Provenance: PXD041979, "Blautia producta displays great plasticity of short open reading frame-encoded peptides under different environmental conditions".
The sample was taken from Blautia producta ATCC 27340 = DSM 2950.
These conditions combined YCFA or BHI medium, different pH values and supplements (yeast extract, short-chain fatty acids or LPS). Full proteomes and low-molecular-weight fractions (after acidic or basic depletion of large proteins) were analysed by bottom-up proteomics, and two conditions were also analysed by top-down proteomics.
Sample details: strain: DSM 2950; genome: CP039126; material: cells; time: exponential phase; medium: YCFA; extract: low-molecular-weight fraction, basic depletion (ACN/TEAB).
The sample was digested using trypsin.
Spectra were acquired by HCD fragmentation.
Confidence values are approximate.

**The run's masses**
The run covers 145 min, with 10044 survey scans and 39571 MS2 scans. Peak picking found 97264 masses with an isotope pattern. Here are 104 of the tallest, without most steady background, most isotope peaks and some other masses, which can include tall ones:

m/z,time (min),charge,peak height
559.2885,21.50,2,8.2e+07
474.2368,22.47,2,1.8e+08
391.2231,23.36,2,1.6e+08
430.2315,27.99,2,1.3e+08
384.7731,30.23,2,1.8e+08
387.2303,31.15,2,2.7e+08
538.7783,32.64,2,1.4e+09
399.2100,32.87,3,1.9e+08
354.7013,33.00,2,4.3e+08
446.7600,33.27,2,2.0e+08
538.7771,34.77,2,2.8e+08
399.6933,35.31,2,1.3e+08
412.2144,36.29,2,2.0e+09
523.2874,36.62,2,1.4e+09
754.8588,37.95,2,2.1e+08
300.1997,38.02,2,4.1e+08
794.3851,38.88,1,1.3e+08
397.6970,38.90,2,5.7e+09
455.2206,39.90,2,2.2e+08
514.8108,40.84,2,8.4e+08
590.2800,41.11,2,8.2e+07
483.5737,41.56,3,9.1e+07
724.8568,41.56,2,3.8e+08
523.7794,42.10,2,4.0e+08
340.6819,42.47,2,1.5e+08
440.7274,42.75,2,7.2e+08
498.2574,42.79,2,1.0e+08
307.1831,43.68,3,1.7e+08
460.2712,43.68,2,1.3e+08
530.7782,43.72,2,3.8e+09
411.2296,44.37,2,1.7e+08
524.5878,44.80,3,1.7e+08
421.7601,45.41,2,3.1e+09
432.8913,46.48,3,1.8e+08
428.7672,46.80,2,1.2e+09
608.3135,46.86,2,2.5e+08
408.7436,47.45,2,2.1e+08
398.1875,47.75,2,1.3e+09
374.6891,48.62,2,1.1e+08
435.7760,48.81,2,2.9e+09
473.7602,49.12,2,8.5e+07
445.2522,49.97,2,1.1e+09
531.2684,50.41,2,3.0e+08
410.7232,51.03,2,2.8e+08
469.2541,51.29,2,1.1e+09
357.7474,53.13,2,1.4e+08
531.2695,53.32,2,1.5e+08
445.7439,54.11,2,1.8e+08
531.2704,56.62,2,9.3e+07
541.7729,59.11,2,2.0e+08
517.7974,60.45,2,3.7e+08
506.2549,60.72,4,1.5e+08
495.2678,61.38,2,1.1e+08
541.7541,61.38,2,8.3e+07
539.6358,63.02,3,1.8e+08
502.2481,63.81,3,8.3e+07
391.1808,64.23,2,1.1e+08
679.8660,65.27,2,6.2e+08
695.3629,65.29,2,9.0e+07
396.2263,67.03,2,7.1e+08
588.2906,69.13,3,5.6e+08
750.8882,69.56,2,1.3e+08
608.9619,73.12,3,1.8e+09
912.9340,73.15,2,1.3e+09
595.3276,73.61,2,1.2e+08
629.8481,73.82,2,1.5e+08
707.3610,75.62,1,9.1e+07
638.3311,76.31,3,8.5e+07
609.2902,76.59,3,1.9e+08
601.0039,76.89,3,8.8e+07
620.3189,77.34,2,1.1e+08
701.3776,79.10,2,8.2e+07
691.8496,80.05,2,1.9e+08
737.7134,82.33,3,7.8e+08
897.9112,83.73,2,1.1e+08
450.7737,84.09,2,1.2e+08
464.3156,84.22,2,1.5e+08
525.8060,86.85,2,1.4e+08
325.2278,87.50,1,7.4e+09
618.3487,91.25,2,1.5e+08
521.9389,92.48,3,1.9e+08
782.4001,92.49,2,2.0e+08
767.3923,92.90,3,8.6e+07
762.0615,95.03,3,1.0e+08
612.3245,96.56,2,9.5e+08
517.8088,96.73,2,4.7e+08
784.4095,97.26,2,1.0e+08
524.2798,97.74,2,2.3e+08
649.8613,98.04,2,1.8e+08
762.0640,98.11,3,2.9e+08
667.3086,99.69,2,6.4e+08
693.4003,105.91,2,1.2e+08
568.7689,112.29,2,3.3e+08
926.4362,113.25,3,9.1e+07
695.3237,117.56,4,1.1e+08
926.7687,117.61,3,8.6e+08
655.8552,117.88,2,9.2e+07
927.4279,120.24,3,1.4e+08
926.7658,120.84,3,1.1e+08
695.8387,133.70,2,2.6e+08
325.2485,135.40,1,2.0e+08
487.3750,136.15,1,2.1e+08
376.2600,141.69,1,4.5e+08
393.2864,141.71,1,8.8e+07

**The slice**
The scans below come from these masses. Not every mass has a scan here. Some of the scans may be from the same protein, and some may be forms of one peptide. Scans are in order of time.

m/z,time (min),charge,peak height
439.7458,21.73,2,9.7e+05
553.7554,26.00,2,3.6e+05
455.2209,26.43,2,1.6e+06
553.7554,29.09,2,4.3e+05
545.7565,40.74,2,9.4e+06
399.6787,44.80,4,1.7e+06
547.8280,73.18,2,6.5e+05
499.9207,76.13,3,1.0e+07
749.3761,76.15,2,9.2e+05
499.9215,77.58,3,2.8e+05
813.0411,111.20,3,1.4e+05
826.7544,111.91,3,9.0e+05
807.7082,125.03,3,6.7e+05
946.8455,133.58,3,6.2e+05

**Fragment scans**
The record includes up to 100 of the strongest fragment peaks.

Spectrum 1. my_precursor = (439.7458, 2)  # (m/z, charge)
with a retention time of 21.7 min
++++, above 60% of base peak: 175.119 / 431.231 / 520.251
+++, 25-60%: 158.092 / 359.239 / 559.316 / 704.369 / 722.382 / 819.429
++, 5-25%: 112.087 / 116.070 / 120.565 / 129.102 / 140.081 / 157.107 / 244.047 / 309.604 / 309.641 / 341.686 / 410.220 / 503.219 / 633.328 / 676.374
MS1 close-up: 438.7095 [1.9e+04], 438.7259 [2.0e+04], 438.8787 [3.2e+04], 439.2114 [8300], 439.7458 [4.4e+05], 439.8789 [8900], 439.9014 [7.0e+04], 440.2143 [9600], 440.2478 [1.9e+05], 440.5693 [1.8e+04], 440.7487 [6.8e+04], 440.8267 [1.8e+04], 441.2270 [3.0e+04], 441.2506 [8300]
Ranked matches:
1. RYAEIAR, 0.99
Annotation:
- 112.087: immonium R-17
- 157.107: y1-18
- 158.092: y1-17
- 175.119: y1
- 359.239: y3
- 431.231: prec-17^2
- 503.219: b4-17
- 520.251: b4
- 559.316: y5
- 633.328: b5
- 676.374: a6
- 704.369: b6
- 722.382: y6

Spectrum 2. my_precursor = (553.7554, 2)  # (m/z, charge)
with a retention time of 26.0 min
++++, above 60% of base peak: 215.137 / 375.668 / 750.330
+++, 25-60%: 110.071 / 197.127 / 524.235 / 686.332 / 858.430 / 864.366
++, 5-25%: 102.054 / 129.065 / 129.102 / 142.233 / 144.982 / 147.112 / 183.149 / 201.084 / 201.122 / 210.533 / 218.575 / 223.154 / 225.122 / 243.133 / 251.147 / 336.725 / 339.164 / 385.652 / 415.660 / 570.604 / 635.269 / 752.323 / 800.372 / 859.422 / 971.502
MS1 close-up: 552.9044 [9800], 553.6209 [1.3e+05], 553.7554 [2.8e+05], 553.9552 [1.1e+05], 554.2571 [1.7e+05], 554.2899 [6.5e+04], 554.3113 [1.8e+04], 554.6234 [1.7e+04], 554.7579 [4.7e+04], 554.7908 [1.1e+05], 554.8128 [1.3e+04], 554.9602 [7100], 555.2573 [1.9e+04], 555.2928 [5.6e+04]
Ranked matches:
1. EINPETM(ox)EK, 0.98
Annotation:
- 102.054: a1
- 129.102: y1-18
- 147.112: y1
- 215.137: a2
- 225.122: b2-18
- 243.133: b2
- 339.164: b3-18
- 375.668: y6^2
- 524.235: y4
- 635.269: y5-18
- 686.332: y6-64
- 750.330: y6
- 800.372: y7-64
- 864.366: y7

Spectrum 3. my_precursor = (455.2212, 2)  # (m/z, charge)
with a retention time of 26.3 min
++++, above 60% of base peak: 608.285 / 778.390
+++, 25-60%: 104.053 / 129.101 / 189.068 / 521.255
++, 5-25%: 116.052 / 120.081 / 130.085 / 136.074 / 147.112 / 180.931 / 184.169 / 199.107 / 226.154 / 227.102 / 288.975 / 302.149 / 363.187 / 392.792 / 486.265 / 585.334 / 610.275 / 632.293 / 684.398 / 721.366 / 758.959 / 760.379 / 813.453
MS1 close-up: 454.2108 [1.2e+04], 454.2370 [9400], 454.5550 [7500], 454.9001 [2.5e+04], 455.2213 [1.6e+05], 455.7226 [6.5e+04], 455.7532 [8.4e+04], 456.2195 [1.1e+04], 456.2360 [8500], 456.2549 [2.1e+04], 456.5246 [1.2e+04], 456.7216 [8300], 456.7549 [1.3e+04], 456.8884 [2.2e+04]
Ranked matches:
1. MGLSGTSEK, 0.99
Annotation:
- 104.053: immonium M
- 129.101: y1-18
- 130.085: y1-17
- 147.112: y1
- 189.068: b2
- 302.149: b3
- 363.187: y3
- 521.255: y5
- 608.285: y6
- 721.366: y7
- 760.379: y8-18
- 778.390: y8

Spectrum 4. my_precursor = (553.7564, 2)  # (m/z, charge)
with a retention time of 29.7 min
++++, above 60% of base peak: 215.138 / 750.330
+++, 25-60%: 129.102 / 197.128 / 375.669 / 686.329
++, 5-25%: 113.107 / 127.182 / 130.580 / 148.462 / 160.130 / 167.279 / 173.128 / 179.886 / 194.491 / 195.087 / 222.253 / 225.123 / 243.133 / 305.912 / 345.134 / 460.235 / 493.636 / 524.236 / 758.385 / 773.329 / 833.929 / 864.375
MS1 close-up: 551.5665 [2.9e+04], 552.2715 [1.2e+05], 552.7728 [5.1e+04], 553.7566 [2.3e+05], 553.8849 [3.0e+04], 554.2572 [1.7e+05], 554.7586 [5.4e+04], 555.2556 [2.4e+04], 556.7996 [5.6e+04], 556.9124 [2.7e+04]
Same precursor as scan 2, but 4 min later. Recurring here: that scan's b2, y4, y6, y6^2 and y7.
Ranked matches:
1. EINPETM(ox)EK, 0.90
Annotation:
- 129.102: y1-18
- 215.138: a2
- 225.123: b2-18
- 243.133: b2
- 375.669: y6^2
- 460.235: y4-64
- 524.236: y4
- 686.329: y6-64
- 750.330: y6
- 864.375: y7

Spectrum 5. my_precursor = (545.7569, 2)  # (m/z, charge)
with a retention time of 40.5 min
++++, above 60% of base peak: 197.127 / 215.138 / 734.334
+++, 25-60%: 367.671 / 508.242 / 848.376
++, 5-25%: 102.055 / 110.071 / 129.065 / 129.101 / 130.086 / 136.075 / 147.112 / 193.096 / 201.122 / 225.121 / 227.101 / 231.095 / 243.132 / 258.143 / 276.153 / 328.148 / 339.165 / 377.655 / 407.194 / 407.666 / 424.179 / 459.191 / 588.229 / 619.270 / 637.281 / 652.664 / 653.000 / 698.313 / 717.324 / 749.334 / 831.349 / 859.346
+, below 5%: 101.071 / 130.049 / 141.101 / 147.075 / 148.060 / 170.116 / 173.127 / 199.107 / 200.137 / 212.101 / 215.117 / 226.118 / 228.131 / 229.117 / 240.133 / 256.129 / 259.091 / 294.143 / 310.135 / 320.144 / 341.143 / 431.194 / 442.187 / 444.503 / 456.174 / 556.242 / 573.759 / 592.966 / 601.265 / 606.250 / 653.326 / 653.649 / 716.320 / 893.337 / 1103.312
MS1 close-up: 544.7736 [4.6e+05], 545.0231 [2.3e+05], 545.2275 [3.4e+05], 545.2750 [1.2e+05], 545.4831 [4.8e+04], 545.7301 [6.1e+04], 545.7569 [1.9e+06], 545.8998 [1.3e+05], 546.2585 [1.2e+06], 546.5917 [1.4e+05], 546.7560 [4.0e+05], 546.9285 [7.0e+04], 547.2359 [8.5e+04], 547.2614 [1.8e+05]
Against scan 2, the neutral mass is about 16.00 Da lighter. Recurring here: that scan's b2 and y1. Shifted by that mass, divided by the ion's charge: that scan's y4 to 508.242, y6 to 734.334, y6^2 to 367.671, y7 to 848.376.
Ranked matches:
1. EINPETMEK, 0.99
Annotation:
- 102.055: a1
- 129.101: y1-18
- 130.086: y1-17
- 147.112: y1
- 199.107: int(PE-28)
- 200.137: int(IN-28)
- 212.101: int(NP)
- 215.138: a2
- 225.121: b2-18
- 227.101: int(PE)
- 228.131: int(IN)
- 231.095: int(ET)
- 243.132: b2
- 258.143: y2-18
- 276.153: y2
- 310.135: int(PET-18)
- 328.148: int(PET)
- 339.165: b3-18
- 341.143: int(NPE)
- 367.671: y6^2
- 407.194: y3
- 459.191: int(PETM)
- 508.242: y4
- 588.229: int(PETME)
- 619.270: y5-18
- 637.281: y5
- 716.320: y6-18
- 734.334: y6
- 831.349: y7-17
- 848.376: y7

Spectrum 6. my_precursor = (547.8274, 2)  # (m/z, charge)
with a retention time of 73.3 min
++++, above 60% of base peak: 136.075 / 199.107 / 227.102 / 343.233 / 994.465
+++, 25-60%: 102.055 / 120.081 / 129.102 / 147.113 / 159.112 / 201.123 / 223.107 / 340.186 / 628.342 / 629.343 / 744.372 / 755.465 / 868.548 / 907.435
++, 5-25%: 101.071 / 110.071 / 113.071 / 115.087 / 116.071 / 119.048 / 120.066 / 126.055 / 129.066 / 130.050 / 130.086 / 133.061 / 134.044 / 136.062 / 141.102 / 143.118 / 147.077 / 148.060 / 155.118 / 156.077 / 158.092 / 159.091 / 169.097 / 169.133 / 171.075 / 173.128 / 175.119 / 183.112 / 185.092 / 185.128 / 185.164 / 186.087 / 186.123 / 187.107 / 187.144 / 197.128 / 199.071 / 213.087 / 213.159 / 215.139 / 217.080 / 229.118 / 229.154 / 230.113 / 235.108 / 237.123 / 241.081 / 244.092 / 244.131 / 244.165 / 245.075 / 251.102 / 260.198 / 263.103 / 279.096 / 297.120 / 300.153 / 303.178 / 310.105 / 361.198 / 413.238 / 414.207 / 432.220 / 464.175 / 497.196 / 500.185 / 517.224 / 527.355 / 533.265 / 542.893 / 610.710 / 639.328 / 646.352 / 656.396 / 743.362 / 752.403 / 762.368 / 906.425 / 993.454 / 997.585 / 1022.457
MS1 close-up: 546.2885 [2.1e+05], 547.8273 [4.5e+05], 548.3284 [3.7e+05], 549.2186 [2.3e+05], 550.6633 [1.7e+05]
Ranked matches:
1. PELVEALPVK, 0.99
Annotation:
- 102.055: immonium E
- 129.102: y1-18
- 130.086: y1-17
- 147.113: y1
- 199.107: a2
- 227.102: b2
- 229.154: y2-17
- 300.153: int(VEA)
- 340.186: b3
- 343.233: y3
- 413.238: int(LVEA)
- 527.355: y5
- 639.328: b6
- 656.396: y6
- 755.465: y7
- 868.548: y8
- 997.585: y9

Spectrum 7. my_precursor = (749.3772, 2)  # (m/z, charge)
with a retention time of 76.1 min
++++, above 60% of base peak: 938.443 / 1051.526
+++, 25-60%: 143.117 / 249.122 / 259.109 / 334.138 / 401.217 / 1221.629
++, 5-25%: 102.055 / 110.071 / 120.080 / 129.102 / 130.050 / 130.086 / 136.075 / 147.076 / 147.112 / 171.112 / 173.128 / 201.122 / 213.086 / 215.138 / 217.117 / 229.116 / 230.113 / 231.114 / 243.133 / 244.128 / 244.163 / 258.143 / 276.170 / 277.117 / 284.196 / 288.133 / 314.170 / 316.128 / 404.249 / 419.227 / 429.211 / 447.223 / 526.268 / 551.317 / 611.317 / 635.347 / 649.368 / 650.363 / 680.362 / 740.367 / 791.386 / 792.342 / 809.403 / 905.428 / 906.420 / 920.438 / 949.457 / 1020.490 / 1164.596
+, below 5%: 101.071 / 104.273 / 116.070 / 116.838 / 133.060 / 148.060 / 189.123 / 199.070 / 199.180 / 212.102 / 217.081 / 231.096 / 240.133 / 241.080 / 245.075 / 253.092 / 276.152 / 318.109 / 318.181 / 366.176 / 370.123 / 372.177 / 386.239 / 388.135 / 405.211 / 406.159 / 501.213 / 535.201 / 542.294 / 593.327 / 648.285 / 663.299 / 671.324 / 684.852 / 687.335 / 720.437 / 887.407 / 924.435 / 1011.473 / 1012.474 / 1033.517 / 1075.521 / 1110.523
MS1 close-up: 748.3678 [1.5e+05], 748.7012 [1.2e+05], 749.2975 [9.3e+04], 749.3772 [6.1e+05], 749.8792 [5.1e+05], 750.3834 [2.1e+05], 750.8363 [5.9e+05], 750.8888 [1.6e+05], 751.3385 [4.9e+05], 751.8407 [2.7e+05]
Ranked matches:
1. EFGIIEEEFKEK, 0.99
Annotation:
- 102.055: a1
- 120.080: immonium F
- 129.102: y1-18
- 130.086: y1-17
- 143.117: int(GI-28)
- 147.112: y1
- 171.112: int(GI)
- 215.138: int(IE-28)
- 243.133: int(IE)
- 249.122: a2
- 258.143: y2-18
- 259.109: b2-18
- 276.152: y2
- 276.170: int(FK)
- 277.117: b2
- 284.196: int(GII)
- 316.128: b3-18
- 318.181: int(FGI)
- 334.138: b3
- 370.123: int(EEE-18)
- 372.177: int(IEE)
- 386.239: y3-18
- 388.135: int(EEE)
- 404.249: y3
- 405.211: int(EFK)
- 406.159: int(EEF)
- 419.227: a4
- 429.211: b4-18
- 447.223: b4
- 501.213: int(IEEE)
- 526.268: y8^2
- 535.201: int(EEEF)
- 542.294: b5-18
- 551.317: y4
- 611.317: y10^2
- 680.362: y5
- 684.852: y11^2
- 740.367: prec-18^2
- 791.386: y6-18
- 809.403: y6
- 920.438: y7-18
- 938.443: y7
- 1033.517: y8-18
- 1051.526: y8
- 1164.596: y9
- 1221.629: y10

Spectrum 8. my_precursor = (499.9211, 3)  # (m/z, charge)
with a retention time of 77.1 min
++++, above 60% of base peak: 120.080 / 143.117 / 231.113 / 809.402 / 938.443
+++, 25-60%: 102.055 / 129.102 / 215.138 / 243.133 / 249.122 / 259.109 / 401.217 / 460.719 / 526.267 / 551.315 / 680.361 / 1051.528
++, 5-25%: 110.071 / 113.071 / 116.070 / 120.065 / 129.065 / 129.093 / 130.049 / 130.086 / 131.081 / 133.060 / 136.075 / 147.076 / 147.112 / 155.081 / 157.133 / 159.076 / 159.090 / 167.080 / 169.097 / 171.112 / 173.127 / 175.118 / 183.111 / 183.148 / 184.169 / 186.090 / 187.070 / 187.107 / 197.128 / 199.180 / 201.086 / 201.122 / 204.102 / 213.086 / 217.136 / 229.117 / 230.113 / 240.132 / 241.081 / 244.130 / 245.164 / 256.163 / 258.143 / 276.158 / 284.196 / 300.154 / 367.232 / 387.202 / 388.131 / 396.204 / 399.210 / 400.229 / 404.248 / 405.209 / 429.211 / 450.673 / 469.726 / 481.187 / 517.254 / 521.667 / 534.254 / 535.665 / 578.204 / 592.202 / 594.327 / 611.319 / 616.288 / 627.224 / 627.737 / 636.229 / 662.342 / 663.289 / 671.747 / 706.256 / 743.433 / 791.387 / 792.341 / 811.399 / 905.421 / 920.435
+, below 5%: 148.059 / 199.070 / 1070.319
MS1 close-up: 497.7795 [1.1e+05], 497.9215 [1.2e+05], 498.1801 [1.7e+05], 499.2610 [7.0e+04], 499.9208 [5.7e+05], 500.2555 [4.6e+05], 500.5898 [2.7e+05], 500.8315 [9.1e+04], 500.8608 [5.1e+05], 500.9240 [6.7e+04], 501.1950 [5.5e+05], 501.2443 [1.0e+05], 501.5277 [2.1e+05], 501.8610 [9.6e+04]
Same neutral mass as scan 7, at another charge. Shared peaks include that scan's y3, y4, y5, y6, y7, y8, y8^2 and y10^2.
Ranked matches:
1. EFGIIEEEFKEK, 0.99
Annotation:
- 102.055: a1
- 120.080: immonium F
- 129.102: y1-18
- 130.086: y1-17
- 143.117: int(GI-28)
- 147.112: y1
- 171.112: int(GI)
- 215.138: int(IE-28)
- 243.133: int(IE)
- 249.122: a2
- 258.143: y2-18
- 259.109: b2-18
- 276.158: y2
- 284.196: int(GII)
- 388.131: int(EEE)
- 396.204: y6-18^2
- 404.248: y3
- 405.209: y6^2
- 429.211: b4-18
- 460.719: y7-18^2
- 469.726: y7^2
- 526.267: y8^2
- 534.254: int(EEFK)
- 551.315: y4
- 611.319: y10^2
- 662.342: y5-18
- 680.361: y5
- 791.387: y6-18
- 809.402: y6
- 920.435: y7-18
- 938.443: y7
- 1051.528: y8

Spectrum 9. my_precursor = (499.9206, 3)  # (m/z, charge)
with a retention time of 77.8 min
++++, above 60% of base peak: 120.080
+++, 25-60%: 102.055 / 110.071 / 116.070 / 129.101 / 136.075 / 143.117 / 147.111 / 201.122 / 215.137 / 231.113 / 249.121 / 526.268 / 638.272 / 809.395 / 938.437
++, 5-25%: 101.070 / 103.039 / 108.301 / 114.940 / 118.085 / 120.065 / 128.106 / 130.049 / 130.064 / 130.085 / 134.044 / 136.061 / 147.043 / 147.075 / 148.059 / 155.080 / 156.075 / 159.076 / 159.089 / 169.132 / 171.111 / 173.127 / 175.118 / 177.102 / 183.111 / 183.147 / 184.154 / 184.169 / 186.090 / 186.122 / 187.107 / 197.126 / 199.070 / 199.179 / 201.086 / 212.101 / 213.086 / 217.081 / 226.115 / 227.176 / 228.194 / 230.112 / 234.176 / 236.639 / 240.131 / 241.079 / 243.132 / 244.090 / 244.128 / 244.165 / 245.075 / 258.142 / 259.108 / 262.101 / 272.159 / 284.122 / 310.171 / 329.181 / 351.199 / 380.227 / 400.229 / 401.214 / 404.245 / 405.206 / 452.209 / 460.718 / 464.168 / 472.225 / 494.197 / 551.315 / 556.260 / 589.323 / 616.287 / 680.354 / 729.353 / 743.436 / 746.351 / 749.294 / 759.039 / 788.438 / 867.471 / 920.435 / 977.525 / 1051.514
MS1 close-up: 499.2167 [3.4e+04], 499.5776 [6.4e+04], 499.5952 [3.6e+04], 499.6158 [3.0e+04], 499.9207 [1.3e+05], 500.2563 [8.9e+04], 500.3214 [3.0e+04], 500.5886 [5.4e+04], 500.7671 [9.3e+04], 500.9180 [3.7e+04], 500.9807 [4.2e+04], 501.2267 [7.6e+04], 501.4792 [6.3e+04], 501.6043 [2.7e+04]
Same neutral mass as scan 7, at another charge, but 2 min later. Shared peaks include scan 7's y1, y3, y4, y5, y6, y7, y8 and y8^2.
Ranked matches:
1. EFGIIEEEFKEK, 0.99
Annotation:
- 102.055: a1
- 120.080: immonium F
- 129.101: y1-18
- 130.064: y2-17^2
- 130.085: y1-17
- 147.111: y1
- 249.121: a2
- 258.142: y2-18
- 259.108: b2-18
- 404.245: y3
- 405.206: y6^2
- 460.718: y7-18^2
- 526.268: y8^2
- 551.315: y4
- 680.354: y5
- 809.395: y6
- 920.435: y7-18
- 938.437: y7
- 1051.514: y8

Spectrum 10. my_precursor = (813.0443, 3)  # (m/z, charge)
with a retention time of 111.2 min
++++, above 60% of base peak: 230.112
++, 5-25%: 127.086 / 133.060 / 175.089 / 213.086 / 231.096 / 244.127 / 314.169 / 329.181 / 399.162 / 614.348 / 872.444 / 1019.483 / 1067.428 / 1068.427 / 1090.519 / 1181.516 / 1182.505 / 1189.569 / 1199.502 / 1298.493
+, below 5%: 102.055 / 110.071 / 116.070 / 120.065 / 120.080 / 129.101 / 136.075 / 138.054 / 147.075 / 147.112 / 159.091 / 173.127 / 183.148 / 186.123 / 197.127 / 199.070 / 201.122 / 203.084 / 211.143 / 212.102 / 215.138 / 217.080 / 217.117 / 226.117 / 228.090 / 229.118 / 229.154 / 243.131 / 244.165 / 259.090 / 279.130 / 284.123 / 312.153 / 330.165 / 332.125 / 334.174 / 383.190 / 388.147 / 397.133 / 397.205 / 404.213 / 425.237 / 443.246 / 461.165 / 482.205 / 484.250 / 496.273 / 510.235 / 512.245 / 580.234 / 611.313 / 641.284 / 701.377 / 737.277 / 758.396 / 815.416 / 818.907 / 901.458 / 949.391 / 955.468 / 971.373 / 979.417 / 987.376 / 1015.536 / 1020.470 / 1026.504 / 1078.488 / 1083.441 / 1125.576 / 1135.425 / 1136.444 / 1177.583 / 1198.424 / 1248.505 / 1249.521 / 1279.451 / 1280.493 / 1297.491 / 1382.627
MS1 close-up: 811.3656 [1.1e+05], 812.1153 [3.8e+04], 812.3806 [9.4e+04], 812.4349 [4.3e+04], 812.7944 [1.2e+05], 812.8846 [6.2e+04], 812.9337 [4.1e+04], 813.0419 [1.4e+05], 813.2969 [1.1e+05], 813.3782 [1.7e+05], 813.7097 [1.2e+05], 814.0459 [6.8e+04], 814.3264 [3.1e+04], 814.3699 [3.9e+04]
Ranked matches:
1. AMEEFEPDWIVAM(ox)GGGSPIDAAK, 0.90
Annotation:
- 102.055: immonium E
- 120.080: immonium F
- 129.101: y1-18
- 147.112: y1
- 159.091: immonium W
- 175.089: a2
- 201.122: y2-17
- 203.084: b2
- 332.125: b3
- 404.213: y4
- 461.165: b4
- 510.235: y11^2
- 614.348: y6
- 701.377: y7
- 737.277: b6
- 758.396: y8
- 815.416: y9
- 872.444: y10
- 1019.483: y11
- 1090.519: y12
- 1125.576: y13-64
- 1135.425: b9
- 1189.569: y13
- 1248.505: b10

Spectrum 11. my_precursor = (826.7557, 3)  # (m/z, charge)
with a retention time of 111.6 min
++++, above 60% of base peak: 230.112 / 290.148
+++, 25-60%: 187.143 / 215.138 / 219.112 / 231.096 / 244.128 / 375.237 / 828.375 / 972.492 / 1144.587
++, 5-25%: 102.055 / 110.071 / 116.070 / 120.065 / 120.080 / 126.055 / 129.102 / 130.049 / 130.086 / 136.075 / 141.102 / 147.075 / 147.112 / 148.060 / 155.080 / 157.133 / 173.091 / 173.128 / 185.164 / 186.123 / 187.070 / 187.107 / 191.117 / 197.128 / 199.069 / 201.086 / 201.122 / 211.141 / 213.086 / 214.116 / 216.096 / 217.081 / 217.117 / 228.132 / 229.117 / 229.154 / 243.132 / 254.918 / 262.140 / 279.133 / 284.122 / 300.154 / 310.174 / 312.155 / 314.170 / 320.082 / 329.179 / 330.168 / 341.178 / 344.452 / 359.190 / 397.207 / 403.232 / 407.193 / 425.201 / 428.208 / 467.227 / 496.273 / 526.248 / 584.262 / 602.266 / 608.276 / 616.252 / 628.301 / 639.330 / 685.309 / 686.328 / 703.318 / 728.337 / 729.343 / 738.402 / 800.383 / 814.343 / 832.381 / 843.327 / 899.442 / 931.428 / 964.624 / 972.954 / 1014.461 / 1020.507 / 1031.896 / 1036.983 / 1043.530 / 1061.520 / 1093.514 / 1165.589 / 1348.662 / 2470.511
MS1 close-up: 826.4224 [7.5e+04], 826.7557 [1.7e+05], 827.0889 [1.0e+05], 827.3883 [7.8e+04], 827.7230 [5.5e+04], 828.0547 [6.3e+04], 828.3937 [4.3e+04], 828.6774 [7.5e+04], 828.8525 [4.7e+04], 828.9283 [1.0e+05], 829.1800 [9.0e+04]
Ranked matches:
1. FAAIPSTSGTATEVTAFSVITDYK picked at isotope +1, 0.99
Annotation:
- 102.055: immonium E
- 120.080: immonium F
- 129.102: y1-18
- 130.086: y1-17
- 136.075: immonium Y
- 147.075: y2-17^2
- 147.112: y1
- 191.117: a2
- 219.112: b2
- 230.112: int(GTA)
- 290.148: b3
- 310.174: y2
- 375.237: a4
- 403.232: b4
- 407.193: y3-18
- 425.201: y3
- 526.248: y4
- 639.330: y5
- 738.402: y6
- 972.492: y8
- 1043.530: y9
- 1144.587: y10
- 1165.589: y23^2

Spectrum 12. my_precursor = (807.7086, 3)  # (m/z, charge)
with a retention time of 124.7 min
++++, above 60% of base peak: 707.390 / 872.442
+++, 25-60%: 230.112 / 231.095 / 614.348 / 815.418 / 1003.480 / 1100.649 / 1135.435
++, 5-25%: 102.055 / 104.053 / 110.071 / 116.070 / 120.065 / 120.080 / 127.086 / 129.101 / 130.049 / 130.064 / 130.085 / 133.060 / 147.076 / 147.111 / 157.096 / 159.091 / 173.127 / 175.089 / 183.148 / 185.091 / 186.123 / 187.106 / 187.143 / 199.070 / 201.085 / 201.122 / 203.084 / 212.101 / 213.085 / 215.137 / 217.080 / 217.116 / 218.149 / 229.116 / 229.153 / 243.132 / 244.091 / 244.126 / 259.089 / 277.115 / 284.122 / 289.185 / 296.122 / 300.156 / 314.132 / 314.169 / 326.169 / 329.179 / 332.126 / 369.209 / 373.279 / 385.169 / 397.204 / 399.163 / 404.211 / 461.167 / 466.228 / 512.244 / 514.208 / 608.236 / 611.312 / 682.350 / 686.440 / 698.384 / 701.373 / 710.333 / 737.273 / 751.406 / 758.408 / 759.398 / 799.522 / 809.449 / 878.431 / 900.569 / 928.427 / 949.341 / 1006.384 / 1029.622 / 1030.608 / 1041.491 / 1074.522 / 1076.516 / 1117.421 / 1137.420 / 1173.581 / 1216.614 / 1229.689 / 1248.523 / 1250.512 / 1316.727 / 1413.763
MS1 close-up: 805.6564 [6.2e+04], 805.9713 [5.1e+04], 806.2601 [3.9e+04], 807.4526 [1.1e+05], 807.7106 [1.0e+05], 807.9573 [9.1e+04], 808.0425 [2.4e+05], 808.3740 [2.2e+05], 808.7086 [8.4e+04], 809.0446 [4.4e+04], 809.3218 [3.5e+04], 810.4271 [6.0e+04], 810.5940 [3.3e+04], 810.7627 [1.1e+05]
Against scan 10, this peptide measures about 16.01 Da lighter. Recurring here: scan 10's b10, y1, y4, y6, y7, y8, y9 and y10. Shifted by that mass: scan 10's y11 to 1003.480, y12 to 1074.522, y13 to 1173.581.
Ranked matches:
1. AMEEFEPDWIVAMGGGSPIDAAK, 0.99
Annotation:
- 102.055: immonium E
- 104.053: immonium M
- 120.080: immonium F
- 129.101: y1-18
- 130.085: y1-17
- 147.111: y1
- 159.091: immonium W
- 175.089: a2
- 201.122: y2-17
- 203.084: b2
- 218.149: y2
- 289.185: y3
- 300.156: int(IDA)
- 326.169: int(PID)
- 332.126: b3
- 397.204: int(PIDA)
- 399.163: int(PDW)
- 404.211: y4
- 461.167: b4
- 512.244: int(PDWI)
- 608.236: b5
- 611.312: int(PDWIV)
- 614.348: y6
- 682.350: int(PDWIVA)
- 701.373: y7
- 737.273: b6
- 758.408: y8
- 815.418: y9
- 872.442: y10
- 1003.480: y11
- 1074.522: y12
- 1117.421: b9-18
- 1135.435: b9
- 1173.581: y13
- 1248.523: b10
Likely interfering peptide: ISPSEAETIAEILLK, 2+, precursor 807.45. Ions: y3 373.279, y6 686.440, y7 799.522, y8 900.569, y10 1100.649, y11 1229.689, y12 1316.727

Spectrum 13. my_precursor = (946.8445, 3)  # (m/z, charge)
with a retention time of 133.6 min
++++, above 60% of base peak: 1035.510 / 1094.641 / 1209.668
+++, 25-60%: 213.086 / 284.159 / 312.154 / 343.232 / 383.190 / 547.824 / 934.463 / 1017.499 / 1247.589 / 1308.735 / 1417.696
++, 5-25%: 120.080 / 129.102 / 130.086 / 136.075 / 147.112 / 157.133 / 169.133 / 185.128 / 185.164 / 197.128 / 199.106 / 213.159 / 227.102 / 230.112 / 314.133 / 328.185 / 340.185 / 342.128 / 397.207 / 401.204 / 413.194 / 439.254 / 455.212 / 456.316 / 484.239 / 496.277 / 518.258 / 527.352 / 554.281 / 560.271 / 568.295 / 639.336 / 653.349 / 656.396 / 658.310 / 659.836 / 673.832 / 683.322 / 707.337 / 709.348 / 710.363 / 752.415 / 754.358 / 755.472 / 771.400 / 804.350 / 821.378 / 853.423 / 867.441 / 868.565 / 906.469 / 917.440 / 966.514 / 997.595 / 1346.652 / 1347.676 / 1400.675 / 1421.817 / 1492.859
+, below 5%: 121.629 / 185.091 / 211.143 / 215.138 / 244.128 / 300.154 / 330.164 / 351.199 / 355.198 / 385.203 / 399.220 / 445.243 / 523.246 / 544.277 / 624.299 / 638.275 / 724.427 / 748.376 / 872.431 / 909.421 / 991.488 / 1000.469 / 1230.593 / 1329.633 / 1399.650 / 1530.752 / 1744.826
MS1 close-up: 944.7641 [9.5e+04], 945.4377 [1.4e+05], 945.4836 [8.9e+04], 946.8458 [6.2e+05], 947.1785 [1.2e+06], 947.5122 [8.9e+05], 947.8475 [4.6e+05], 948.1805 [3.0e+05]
Compared with scan 6, this peptide measures about 1743.87 Da heavier. Recurring here: that scan's y1, y3, y5, y6 and y9.
Ranked matches:
1. YPLADFNITPDVAIVDPELVEALPVK, 0.90
2. PYLADFNITPDVAIVDPELVEALPVK, 0.05
Annotation (first sequence):
- 120.080: immonium F
- 129.102: y1-18
- 130.086: y1-17
- 136.075: immonium Y
- 147.112: y1
- 157.133: int(LA-28)
- 169.133: int(PV-28)
- 185.091: int(PD-28)
- 185.128: int(LA)
- 185.164: int(IV-28)
- 197.128: int(PV)
- 199.106: int(TP)
- 211.143: int(PL)
- 213.086: int(PD)
- 213.159: int(IV)
- 215.138: int(IT)
- 227.102: int(PE)
- 300.154: int(LAD)
- 312.154: int(PDV)
- 314.133: int(TPD)
- 328.185: int(IVD)
- 340.185: int(PEL)
- 342.128: int(DPE)
- 343.232: y3
- 383.190: int(PDVA)
- 397.207: int(PLAD)
- 399.220: int(DVAI)
- 439.254: int(PELV)
- 445.243: b4
- 455.212: int(DPEL)
- 456.316: y4
- 496.277: int(PDVAI)
- 527.352: y5
- 544.277: int(PLADF)
- 547.824: y10^2
- 560.271: b5
- 568.295: int(PELVE)
- 639.336: int(PELVEA)
- 656.396: y6
- 707.337: b6
- 804.350: b7-17
- 821.378: b7
- 906.469: a8
- 917.440: b8-17
- 934.463: b8
- 997.595: y9
- 1017.499: b9-18
- 1035.510: b9
- 1094.641: y10
- 1209.668: y11
- 1247.589: b11
- 1308.735: y12
- 1329.633: b12-17
- 1346.652: b12
- 1400.675: b13-17
- 1417.696: b13
- 1421.817: y13
- 1492.859: y14

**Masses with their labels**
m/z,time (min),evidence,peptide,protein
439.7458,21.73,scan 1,RYAEIAR,Iron-containing alcohol dehydrogenase (A0ABX6J7A6)
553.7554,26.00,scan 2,EINPETM(ox)EK,Iron-containing alcohol dehydrogenase (A0ABX6J7A6)
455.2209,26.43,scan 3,MGLSGTSEK,Iron-containing alcohol dehydrogenase (A0ABX6J7A6)
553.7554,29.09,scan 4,EINPETM(ox)EK,Iron-containing alcohol dehydrogenase (A0ABX6J7A6)
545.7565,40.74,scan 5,EINPETMEK,Iron-containing alcohol dehydrogenase (A0ABX6J7A6)
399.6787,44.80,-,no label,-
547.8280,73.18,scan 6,PELVEALPVK,Iron-containing alcohol dehydrogenase (A0ABX6J7A6)
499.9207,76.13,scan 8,EFGIIEEEFKEK,Iron-containing alcohol dehydrogenase (A0ABX6J7A6)
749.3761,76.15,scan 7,EFGIIEEEFKEK,Iron-containing alcohol dehydrogenase (A0ABX6J7A6)
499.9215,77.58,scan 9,EFGIIEEEFKEK,Iron-containing alcohol dehydrogenase (A0ABX6J7A6)
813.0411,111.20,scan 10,AMEEFEPDWIVAM(ox)GGGSPIDAAK,Iron-containing alcohol dehydrogenase (A0ABX6J7A6)
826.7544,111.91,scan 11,FAAIPSTSGTATEVTAFSVITDYK picked at isotope +1,Iron-containing alcohol dehydrogenase (A0ABX6J7A6)
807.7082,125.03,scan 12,AMEEFEPDWIVAMGGGSPIDAAK,Iron-containing alcohol dehydrogenase (A0ABX6J7A6)
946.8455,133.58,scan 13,YPLADFNITPDVAIVDPELVEALPVK,Iron-containing alcohol dehydrogenase (A0ABX6J7A6)

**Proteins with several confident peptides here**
- Scans 1, 2, 3, 4, 5, 6, 7, 8, 9, 10, 11, 12 and 13: 8 peptides of Iron-containing alcohol dehydrogenase (GXM18_03900, A0ABX6J7A6). These scans cover residues 78-100, 131-154, 159-184, 300-306, 308-316, 341-352 and 372-380 of its 393 residues.